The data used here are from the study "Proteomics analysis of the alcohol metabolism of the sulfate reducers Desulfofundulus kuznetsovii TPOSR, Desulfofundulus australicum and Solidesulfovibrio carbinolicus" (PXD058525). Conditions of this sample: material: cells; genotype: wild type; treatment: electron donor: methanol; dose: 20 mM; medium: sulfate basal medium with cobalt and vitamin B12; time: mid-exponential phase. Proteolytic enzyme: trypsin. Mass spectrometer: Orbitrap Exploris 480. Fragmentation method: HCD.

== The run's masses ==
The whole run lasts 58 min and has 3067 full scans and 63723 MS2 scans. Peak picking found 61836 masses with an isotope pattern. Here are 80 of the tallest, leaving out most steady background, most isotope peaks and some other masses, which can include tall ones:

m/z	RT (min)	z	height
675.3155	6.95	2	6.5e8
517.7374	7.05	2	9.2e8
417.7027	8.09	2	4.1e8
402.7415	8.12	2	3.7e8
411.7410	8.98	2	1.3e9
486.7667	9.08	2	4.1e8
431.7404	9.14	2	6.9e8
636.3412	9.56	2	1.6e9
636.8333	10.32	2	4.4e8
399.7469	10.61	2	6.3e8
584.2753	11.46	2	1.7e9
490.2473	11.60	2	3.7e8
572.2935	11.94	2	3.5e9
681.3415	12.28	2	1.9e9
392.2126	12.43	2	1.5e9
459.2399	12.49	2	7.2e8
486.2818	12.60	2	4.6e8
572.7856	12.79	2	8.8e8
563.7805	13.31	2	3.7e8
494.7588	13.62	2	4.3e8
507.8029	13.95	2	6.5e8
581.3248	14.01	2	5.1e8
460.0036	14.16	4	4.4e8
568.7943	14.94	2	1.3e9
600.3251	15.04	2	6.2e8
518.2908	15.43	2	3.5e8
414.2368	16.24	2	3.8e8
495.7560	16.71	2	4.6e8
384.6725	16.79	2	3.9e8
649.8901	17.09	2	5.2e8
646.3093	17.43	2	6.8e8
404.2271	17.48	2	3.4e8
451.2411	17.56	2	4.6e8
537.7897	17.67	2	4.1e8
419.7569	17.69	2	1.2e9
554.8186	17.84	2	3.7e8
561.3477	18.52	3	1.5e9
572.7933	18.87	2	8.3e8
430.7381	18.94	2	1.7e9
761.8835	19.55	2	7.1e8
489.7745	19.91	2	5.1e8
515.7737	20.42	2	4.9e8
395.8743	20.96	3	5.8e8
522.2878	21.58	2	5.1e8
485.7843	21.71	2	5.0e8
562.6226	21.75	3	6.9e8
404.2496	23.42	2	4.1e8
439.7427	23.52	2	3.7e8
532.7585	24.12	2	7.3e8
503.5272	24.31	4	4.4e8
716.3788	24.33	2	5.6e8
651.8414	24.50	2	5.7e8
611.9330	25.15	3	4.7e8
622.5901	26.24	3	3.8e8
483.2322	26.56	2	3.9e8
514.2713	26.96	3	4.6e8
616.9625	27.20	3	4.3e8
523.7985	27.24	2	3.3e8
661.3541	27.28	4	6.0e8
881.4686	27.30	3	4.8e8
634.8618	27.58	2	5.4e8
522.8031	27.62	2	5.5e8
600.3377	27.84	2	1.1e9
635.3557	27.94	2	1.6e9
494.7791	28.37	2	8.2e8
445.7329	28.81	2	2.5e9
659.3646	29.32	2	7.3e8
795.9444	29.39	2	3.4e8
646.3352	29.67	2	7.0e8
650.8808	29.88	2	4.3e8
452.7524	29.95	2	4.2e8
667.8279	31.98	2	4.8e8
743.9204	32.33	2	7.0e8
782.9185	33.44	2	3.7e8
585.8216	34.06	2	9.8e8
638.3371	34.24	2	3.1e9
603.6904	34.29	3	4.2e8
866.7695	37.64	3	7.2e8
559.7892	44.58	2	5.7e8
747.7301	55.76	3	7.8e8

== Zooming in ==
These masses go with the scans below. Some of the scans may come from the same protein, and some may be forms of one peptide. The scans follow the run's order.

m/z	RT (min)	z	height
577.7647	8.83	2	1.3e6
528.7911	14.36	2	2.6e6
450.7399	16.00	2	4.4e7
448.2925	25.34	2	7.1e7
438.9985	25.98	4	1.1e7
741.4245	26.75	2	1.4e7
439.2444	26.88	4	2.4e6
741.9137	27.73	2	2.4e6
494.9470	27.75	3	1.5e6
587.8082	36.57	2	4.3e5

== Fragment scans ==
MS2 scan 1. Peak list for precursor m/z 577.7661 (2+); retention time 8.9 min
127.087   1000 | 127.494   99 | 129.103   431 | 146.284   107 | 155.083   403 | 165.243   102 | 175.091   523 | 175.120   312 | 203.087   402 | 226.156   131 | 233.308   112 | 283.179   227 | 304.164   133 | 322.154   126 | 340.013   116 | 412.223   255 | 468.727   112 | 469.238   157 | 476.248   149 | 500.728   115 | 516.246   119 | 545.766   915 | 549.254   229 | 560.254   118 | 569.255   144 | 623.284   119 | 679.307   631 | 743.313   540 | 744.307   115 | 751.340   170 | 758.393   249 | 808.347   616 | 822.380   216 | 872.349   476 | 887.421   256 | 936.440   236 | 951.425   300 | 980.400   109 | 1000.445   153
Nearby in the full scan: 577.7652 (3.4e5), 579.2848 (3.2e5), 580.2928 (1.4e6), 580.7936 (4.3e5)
What each peak is: {"175.12": "y1", "322.15": "y2", "743.31": "y5", "872.35": "y6", "1000.45": "y7", "500.73": "y7²⁺", "549.25": "y8²⁺", "155.08": "b2", "283.18": "b3", "412.22": "b4", "980.40": "b8", "516.25": "y4-CH4SO", "679.31": "y5-CH4SO", "468.73": "y7-CH4SO²⁺", "127.09": "a2", "545.77": "parent-CH4SO²⁺", "569.26": "parent-NH3²⁺"}
Proposed peptide: GPKEYEEM[Oxidation]R
Confidence in the match: near certain, 99%

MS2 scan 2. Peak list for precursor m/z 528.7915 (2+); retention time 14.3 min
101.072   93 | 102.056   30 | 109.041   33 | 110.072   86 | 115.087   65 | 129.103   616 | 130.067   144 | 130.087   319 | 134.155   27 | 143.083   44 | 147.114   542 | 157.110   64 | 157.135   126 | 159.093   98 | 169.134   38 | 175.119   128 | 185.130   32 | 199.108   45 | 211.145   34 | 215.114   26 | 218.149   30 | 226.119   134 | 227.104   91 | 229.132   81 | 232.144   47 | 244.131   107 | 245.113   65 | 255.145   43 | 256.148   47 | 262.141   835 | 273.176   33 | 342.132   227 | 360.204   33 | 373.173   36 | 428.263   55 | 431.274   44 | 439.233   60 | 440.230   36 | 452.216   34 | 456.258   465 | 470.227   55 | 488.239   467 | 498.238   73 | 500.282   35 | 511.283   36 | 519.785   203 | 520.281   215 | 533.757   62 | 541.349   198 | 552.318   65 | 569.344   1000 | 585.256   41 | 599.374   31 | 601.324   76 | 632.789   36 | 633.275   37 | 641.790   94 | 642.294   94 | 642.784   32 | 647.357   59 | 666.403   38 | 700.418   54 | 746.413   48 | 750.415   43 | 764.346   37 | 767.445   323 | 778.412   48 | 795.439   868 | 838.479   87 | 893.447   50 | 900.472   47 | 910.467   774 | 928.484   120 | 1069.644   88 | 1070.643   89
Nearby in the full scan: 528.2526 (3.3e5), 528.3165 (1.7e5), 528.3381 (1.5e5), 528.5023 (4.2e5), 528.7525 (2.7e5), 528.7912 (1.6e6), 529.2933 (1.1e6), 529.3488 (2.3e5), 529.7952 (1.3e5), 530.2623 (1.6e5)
What each peak is: {"147.11": "y1", "262.14": "y2", "488.24": "y4", "601.32": "y5", "900.47": "y8", "456.26": "b4", "569.34": "b5", "666.40": "b6", "795.44": "b7", "910.47": "b8", "129.10": "y1-H2O", "130.09": "y1-NH3", "244.13": "y2-H2O", "245.11": "y2-NH3", "373.17": "y3-H2O", "470.23": "y4-H2O", "439.23": "b4-NH3", "552.32": "b5-NH3", "778.41": "b7-NH3", "893.45": "b8-NH3", "428.26": "a4", "541.35": "a5", "767.45": "a7", "519.79": "parent-H2O²⁺", "520.28": "parent-NH3²⁺", "199.11": "PE-CO internal", "211.15": "LP internal", "227.10": "PE internal", "342.13": "PED internal", "102.06": "Imm-E"}
Proposed peptide: RLGELPEDK
Confidence in the match: near certain, 99%

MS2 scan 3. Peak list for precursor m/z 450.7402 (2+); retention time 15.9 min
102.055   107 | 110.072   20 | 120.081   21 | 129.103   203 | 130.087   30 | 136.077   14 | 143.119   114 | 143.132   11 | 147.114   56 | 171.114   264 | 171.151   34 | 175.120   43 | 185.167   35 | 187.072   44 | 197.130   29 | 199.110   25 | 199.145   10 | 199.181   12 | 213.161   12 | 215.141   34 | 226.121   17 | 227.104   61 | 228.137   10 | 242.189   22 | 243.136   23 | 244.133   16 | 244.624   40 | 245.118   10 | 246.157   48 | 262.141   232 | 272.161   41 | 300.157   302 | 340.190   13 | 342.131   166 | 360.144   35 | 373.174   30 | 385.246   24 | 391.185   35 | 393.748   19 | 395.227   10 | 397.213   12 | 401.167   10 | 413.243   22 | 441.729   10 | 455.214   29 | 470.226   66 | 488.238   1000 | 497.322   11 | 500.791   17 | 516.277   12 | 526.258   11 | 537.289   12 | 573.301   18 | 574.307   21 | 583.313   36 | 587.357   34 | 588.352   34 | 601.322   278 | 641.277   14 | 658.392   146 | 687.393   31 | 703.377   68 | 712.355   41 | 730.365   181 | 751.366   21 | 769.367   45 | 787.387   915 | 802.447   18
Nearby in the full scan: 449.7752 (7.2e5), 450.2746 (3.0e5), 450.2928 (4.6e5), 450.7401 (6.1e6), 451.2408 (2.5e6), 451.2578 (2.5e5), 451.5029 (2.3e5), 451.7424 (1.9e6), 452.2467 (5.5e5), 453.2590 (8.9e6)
Compared with scan 2, this peptide measures about 156.10 Da lighter. The peaks in common include scan 2's y1, y2, y4 and y5. Shifted by that mass: scan 2's b4 to 300.16 (b3 here), b5 to 413.24 (b4 here).
What each peak is: {"147.11": "y1", "262.14": "y2", "391.19": "y3", "488.24": "y4", "244.62": "y4²⁺", "601.32": "y5", "730.37": "y6", "787.39": "y7", "171.11": "b2", "300.16": "b3", "413.24": "b4", "129.10": "y1-H2O", "130.09": "y1-NH3", "244.13": "y2-H2O", "373.17": "y3-H2O", "470.23": "y4-H2O", "583.31": "y5-H2O", "712.36": "y6-H2O", "395.23": "b4-H2O", "143.12": "a2", "272.16": "a3", "385.25": "a4", "187.07": "GE internal", "199.11": "PE-CO internal", "215.14": "EL-CO internal", "227.10": "PE internal", "243.14": "EL internal", "340.19": "ELP internal", "342.13": "PED internal", "397.21": "GELP internal", "455.21": "LPED internal", "102.06": "Imm-E"}
Proposed peptide: LGELPEDK
Confidence in the match: near certain, 99%

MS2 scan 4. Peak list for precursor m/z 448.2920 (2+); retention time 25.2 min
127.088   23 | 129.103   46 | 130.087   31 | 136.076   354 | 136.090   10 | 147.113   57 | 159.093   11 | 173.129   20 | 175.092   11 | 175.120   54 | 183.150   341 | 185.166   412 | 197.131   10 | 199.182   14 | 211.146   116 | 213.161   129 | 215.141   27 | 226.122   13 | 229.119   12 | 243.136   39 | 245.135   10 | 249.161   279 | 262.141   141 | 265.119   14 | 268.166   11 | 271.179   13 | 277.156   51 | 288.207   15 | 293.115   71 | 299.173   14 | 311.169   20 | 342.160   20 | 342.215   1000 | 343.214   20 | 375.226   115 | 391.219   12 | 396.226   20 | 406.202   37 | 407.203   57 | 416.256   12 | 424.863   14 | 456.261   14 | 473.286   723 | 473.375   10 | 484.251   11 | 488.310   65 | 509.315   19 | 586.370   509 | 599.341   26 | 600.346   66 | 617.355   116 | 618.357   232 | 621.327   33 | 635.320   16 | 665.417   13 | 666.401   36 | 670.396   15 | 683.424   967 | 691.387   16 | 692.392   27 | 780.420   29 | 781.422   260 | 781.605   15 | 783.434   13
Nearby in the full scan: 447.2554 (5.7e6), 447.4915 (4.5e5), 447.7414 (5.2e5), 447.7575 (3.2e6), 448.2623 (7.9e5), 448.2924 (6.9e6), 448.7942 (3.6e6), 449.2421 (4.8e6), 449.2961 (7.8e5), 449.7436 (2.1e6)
What each peak is: {"175.12": "y1", "288.21": "y2", "473.29": "y4", "586.37": "y5", "683.42": "y6", "342.22": "y6²⁺", "213.16": "b2", "271.18": "y2-NH3", "456.26": "y4-NH3", "666.40": "y6-NH3", "185.17": "a2", "183.15": "PL-CO internal", "197.13": "VP internal", "211.15": "PL internal", "268.17": "PLG internal", "299.17": "LGQ internal", "396.23": "PLGQ internal"}
Proposed peptide: LVPLGQLR
Confidence in the match: near certain, 99%
Likely also present: LYEILDK (2+, m/z 447.26): y1 147.11, y2 262.14, b2 277.16, y3 375.23, b3 406.20, y4 488.31, y5 617.36, y6 780.42

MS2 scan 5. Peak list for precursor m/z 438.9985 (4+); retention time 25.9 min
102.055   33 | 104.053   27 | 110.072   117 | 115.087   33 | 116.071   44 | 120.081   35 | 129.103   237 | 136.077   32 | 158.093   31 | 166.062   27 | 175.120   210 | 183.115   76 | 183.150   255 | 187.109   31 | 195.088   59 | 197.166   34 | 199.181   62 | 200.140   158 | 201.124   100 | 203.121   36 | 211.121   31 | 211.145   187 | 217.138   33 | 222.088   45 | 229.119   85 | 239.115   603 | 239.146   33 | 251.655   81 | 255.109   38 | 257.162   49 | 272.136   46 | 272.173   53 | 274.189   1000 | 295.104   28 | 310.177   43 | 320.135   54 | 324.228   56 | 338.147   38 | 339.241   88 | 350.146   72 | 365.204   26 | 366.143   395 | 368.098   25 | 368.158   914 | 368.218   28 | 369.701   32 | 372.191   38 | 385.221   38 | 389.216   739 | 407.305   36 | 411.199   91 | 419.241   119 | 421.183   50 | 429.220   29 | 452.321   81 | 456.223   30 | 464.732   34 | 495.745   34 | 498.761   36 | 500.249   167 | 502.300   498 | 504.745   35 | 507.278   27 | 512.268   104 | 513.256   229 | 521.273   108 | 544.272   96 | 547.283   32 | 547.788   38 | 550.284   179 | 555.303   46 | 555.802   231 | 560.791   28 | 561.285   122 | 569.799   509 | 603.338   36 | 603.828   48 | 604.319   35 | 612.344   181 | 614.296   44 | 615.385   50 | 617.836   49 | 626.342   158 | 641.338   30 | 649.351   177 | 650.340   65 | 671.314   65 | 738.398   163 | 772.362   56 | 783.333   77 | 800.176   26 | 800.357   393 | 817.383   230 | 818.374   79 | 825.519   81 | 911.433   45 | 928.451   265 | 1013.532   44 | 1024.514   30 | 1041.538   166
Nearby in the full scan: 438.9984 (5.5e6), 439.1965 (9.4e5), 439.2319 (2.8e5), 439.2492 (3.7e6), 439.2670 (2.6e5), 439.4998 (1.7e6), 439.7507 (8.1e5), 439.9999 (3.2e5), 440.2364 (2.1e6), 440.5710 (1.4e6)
What each peak is: {"175.12": "y1", "274.19": "y2", "389.22": "y3", "502.30": "y4", "251.66": "y4²⁺", "615.39": "y5", "825.52": "y7", "272.14": "b2", "385.22": "b3", "500.25": "b4", "614.30": "b5", "671.31": "b6", "800.36": "b7", "928.45": "b8", "464.73": "b8²⁺", "513.26": "b9²⁺", "569.80": "b10²⁺", "626.34": "b11²⁺", "158.09": "y1-NH3", "257.16": "y2-NH3", "372.19": "y3-NH3", "255.11": "b2-NH3", "783.33": "b7-NH3", "911.43": "b8-NH3", "504.75": "b9-NH3²⁺", "560.79": "b10-H2O²⁺", "561.29": "b10-NH3²⁺", "772.36": "a7", "183.15": "PL-CO internal", "201.12": "LD-CO internal", "211.15": "PL internal", "229.12": "LD internal", "324.23": "PLL internal", "339.24": "KPL internal", "102.06": "Imm-E"}
Proposed peptide: DRLDNGEKPLLLDVR
Confidence in the match: near certain, 99%

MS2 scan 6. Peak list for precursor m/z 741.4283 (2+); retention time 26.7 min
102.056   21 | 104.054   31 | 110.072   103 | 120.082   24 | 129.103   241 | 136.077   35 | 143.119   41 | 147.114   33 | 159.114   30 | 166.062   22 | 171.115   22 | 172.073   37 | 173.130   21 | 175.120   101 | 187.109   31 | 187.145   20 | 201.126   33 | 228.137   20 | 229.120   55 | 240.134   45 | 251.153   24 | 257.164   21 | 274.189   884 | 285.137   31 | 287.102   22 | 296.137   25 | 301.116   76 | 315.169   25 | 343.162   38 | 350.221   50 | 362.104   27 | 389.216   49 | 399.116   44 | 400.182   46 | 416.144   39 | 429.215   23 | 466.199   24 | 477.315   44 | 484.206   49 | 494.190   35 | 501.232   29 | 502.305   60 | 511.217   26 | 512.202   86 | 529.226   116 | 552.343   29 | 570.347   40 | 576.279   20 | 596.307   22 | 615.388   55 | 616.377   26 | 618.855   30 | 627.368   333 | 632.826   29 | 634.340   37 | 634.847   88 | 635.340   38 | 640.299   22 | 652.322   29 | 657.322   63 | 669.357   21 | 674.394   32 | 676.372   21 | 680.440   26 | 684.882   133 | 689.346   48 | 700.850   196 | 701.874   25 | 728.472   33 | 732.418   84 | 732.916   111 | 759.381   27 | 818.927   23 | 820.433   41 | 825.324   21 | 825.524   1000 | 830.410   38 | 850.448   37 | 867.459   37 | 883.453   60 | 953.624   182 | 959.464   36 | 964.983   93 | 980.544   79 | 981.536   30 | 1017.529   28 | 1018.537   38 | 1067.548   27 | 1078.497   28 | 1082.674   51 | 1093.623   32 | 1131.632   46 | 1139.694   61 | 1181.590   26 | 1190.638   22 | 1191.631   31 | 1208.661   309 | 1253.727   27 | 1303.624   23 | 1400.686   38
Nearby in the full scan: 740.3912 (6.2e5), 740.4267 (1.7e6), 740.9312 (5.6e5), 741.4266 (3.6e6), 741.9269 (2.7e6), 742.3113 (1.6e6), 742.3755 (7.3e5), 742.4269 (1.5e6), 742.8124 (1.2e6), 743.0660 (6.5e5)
Against scan 5, this peptide measures about 271.12 Da lighter. The peaks in common include that scan's y1, y2, y3, y4, y5 and y7. Shifted by that mass: that scan's b4 to 229.12 (b2 here), b6 to 400.18 (b4 here), b7 to 529.23 (b5 here), b8 to 657.32 (b6 here).
What each peak is: {"175.12": "y1", "274.19": "y2", "389.22": "y3", "502.31": "y4", "615.39": "y5", "728.47": "y6", "825.52": "y7", "953.62": "y8", "477.32": "y8²⁺", "1082.67": "y9", "1139.69": "y10", "570.35": "y10²⁺", "1253.73": "y11", "627.37": "y11²⁺", "684.88": "y12²⁺", "229.12": "b2", "343.16": "b3", "400.18": "b4", "529.23": "b5", "657.32": "b6", "867.46": "b8", "980.54": "b9", "1093.62": "b10", "1208.66": "b11", "257.16": "y2-NH3", "618.86": "y11-NH3²⁺", "676.37": "y12-NH3²⁺", "511.22": "b5-H2O", "512.20": "b5-NH3", "640.30": "b6-NH3", "850.45": "b8-NH3", "1190.64": "b11-H2O", "1191.63": "b11-NH3", "201.13": "a2", "315.17": "a3", "501.23": "a5", "732.42": "parent-H2O²⁺", "732.92": "parent-NH3²⁺", "172.07": "NG internal", "287.10": "DNG internal", "301.12": "NGE internal", "416.14": "DNGE internal", "429.22": "NGEK internal", "552.34": "PLLLD internal", "102.06": "Imm-E"}
Proposed peptide: LDNGEKPLLLDVR
Confidence in the match: near certain, 99%

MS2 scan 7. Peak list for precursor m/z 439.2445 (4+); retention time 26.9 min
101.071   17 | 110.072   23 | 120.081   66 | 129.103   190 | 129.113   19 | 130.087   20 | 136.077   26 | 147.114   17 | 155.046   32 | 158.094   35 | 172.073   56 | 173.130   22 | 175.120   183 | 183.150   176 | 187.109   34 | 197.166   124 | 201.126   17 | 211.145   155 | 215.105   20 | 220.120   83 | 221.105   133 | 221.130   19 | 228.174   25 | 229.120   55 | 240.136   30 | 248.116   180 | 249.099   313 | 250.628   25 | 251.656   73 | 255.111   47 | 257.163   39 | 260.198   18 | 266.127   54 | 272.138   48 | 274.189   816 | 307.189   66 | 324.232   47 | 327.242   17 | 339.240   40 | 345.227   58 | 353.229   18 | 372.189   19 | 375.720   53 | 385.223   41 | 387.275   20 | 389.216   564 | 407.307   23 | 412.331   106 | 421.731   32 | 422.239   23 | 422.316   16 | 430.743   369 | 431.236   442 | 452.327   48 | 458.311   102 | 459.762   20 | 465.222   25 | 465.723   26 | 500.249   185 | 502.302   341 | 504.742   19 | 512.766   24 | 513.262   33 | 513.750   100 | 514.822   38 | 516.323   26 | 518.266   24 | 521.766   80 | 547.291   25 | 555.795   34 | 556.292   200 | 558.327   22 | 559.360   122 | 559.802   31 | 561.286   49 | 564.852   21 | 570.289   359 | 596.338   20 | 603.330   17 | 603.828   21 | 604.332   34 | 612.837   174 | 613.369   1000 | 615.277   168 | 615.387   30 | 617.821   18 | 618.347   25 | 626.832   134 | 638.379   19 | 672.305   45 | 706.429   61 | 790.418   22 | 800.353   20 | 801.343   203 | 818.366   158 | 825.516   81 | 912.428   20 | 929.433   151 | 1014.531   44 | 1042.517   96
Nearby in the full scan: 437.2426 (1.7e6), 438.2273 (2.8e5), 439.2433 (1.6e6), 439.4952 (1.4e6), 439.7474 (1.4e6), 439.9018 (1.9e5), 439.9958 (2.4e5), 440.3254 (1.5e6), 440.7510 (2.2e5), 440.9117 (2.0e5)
Relative to scan 5, this peptide measures about 0.98 Da heavier. Shared peaks include scan 5's b4, y1, y2, y3, y4, y4²⁺, y5 and y7. Moved by the same mass, divided by the ion's charge: scan 5's b5 to 615.28, b6 to 672.31, b7 to 801.34, b8 to 929.43, b8²⁺ to 465.22.
What each peak is: {"175.12": "y1", "274.19": "y2", "389.22": "y3", "502.30": "y4", "251.66": "y4²⁺", "615.39": "y5", "825.52": "y7", "272.14": "b2", "385.22": "b3", "500.25": "b4", "250.63": "b4²⁺", "615.28": "b5", "672.31": "b6", "801.34": "b7", "929.43": "b8", "465.22": "b8²⁺", "513.75": "b9²⁺", "570.29": "b10²⁺", "626.83": "b11²⁺", "790.42": "b14²⁺", "158.09": "y1-NH3", "257.16": "y2-NH3", "372.19": "y3-NH3", "255.11": "b2-NH3", "504.74": "b9-H2O²⁺", "561.29": "b10-H2O²⁺", "617.82": "b11-H2O²⁺", "324.23": "PLL internal", "339.24": "KPL internal", "452.33": "KPLL internal", "129.11": "Imm-R", "465.72": "b8²⁺ isotope"}
Proposed peptide: DRLDN[Deamidated]GEKPLLLDVR
Confidence in the match: near certain, 99%

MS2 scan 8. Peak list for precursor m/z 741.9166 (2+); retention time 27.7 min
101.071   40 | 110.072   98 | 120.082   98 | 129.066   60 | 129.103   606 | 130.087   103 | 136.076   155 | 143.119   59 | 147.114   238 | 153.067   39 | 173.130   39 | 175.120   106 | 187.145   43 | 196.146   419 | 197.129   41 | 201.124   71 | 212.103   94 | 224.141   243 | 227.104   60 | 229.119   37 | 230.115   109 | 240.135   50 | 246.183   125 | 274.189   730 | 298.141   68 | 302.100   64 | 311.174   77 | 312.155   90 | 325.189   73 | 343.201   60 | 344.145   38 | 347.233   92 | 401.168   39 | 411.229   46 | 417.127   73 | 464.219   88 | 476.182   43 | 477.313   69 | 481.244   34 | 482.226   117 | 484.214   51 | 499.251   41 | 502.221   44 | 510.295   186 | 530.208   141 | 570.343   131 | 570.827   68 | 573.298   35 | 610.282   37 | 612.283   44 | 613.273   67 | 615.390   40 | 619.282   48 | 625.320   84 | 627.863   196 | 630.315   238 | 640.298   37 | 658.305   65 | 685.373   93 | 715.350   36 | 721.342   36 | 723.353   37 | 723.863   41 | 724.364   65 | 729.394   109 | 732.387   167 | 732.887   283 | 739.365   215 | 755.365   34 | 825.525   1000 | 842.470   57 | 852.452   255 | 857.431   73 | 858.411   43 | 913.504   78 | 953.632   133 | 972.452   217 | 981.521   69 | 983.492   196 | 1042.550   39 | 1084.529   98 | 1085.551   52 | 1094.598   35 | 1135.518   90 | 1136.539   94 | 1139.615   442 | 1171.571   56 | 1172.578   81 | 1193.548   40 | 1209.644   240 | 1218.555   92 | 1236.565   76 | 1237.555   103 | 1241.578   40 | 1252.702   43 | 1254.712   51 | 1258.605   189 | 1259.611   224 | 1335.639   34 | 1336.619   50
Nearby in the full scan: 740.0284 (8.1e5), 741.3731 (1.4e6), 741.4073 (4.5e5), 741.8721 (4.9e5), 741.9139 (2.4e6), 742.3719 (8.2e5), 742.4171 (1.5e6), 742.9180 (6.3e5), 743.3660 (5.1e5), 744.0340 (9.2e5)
Compared with scan 6, this peptide measures about 0.98 Da heavier. Shared peaks include scan 6's b2, y1, y2, y5, y7, y8, y8²⁺ and y10²⁺. Moved by the same mass: scan 6's b3 to 344.15, b4 to 401.17, b5 to 530.21, b6 to 658.31, b9 to 981.52.
What each peak is: {"175.12": "y1", "274.19": "y2", "615.39": "y5", "825.53": "y7", "953.63": "y8", "477.31": "y8²⁺", "570.34": "y10²⁺", "1254.71": "y11", "627.86": "y11²⁺", "685.37": "y12²⁺", "229.12": "b2", "344.15": "b3", "401.17": "b4", "530.21": "b5", "658.31": "b6", "755.37": "b7", "981.52": "b9", "1094.60": "b10", "1209.64": "b11", "640.30": "b6-H2O", "201.12": "a2", "630.32": "a6", "302.10": "N[Deamidated]GE internal", "417.13": "DN[Deamidated]GE internal"}
Proposed peptide: LDN[Deamidated]GEKPLLLDVR
Confidence in the match: near certain, 99%

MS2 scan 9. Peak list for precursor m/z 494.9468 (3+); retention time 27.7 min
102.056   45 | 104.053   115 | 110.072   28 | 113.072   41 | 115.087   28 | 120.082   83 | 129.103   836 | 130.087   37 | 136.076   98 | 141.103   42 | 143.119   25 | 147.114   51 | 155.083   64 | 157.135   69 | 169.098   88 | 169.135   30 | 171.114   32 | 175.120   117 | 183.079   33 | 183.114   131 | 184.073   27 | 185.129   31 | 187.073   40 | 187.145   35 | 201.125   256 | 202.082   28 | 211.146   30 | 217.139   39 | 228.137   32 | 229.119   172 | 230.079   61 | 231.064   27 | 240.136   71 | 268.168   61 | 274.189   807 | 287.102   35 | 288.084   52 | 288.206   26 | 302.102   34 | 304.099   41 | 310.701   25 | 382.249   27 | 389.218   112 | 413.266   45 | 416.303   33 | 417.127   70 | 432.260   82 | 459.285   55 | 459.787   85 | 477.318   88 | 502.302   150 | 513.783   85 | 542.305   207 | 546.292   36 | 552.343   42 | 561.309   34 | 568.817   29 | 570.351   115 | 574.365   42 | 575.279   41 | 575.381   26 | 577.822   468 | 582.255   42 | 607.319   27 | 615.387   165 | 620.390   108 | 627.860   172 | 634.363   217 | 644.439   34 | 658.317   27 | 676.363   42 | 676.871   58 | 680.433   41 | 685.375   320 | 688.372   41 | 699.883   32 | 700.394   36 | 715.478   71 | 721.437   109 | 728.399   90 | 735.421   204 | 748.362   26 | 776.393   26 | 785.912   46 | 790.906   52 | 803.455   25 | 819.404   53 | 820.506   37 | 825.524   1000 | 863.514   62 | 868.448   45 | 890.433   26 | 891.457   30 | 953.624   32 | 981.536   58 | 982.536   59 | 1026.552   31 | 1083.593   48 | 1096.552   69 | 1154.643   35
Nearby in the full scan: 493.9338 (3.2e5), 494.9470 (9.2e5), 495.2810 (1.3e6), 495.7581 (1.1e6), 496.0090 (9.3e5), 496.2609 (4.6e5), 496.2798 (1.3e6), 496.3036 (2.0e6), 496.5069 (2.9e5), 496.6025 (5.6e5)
Same neutral mass as scan 8, in a different charge state and at about the same time. Shared peaks include scan 8's y2, y5, y7, y8, y8²⁺, y10²⁺, y11²⁺ and y12²⁺.
What each peak is: {"175.12": "y1", "274.19": "y2", "389.22": "y3", "502.30": "y4", "615.39": "y5", "825.52": "y7", "413.27": "y7²⁺", "953.62": "y8", "477.32": "y8²⁺", "570.35": "y10²⁺", "627.86": "y11²⁺", "685.38": "y12²⁺", "229.12": "b2", "658.32": "b6", "868.45": "b8", "981.54": "b9", "676.36": "y12-H2O²⁺", "676.87": "y12-NH3²⁺", "201.13": "a2", "288.08": "DN[Deamidated]G internal", "302.10": "N[Deamidated]GE internal", "417.13": "DN[Deamidated]GE internal", "552.34": "PLLLD internal", "102.06": "Imm-E", "982.54": "b9 isotope"}
Proposed peptide: LDN[Deamidated]GEKPLLLDVR
Confidence in the match: near certain, 99%

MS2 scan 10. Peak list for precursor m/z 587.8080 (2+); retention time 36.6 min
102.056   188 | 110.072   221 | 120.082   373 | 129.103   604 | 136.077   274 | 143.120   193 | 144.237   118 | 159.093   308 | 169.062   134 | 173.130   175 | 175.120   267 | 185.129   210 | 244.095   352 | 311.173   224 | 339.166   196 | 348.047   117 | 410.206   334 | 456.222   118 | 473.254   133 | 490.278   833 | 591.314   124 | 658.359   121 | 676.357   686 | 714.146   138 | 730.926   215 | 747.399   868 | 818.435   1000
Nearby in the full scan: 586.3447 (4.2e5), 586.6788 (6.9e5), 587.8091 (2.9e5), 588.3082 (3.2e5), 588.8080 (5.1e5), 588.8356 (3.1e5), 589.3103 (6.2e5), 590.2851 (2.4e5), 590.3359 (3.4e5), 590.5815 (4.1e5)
What each peak is: {"175.12": "y1", "490.28": "y4", "676.36": "y5", "747.40": "y6", "818.44": "y7", "244.10": "b3", "473.25": "y4-NH3", "169.06": "b2-H2O", "339.17": "b4-H2O", "410.21": "b5-H2O", "102.06": "a1", "185.13": "LA internal", "120.08": "Imm-F", "159.09": "Imm-W"}
Proposed peptide: EGGLAAWPFAR
Confidence in the match: near certain, 99%

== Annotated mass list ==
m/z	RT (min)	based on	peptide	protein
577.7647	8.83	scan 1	GPKEYEEM[Oxidation]R	Pyridine nucleotide-disulfide oxidoreductase (A0A4P6HL50)
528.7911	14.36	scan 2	RLGELPEDK	Pyridine nucleotide-disulfide oxidoreductase (A0A4P6HL50)
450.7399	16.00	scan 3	LGELPEDK	Pyridine nucleotide-disulfide oxidoreductase (A0A4P6HL50)
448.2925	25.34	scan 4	LVPLGQLR	Pyridine nucleotide-disulfide oxidoreductase (A0A4P6HL50)
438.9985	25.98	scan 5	DRLDNGEKPLLLDVR	Pyridine nucleotide-disulfide oxidoreductase (A0A4P6HL50)
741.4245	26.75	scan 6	LDNGEKPLLLDVR	Pyridine nucleotide-disulfide oxidoreductase (A0A4P6HL50)
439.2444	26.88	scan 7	DRLDN[Deamidated]GEKPLLLDVR	Pyridine nucleotide-disulfide oxidoreductase (A0A4P6HL50)
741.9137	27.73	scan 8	LDN[Deamidated]GEKPLLLDVR	Pyridine nucleotide-disulfide oxidoreductase (A0A4P6HL50)
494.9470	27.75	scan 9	LDN[Deamidated]GEKPLLLDVR	Pyridine nucleotide-disulfide oxidoreductase (A0A4P6HL50)
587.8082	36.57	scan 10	EGGLAAWPFAR	Pyridine nucleotide-disulfide oxidoreductase (A0A4P6HL50)

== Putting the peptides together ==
- Scans 1, 2, 3, 4, 5, 6, 7, 8, 9 and 10: 7 peptides of Pyridine nucleotide-disulfide oxidoreductase (C3Y92_12115, A0A4P6HL50, Solidesulfovibrio carbinolicus). These scans cover residues 472-495, 502-509, 511-519 and 552-562 of its 564 residues.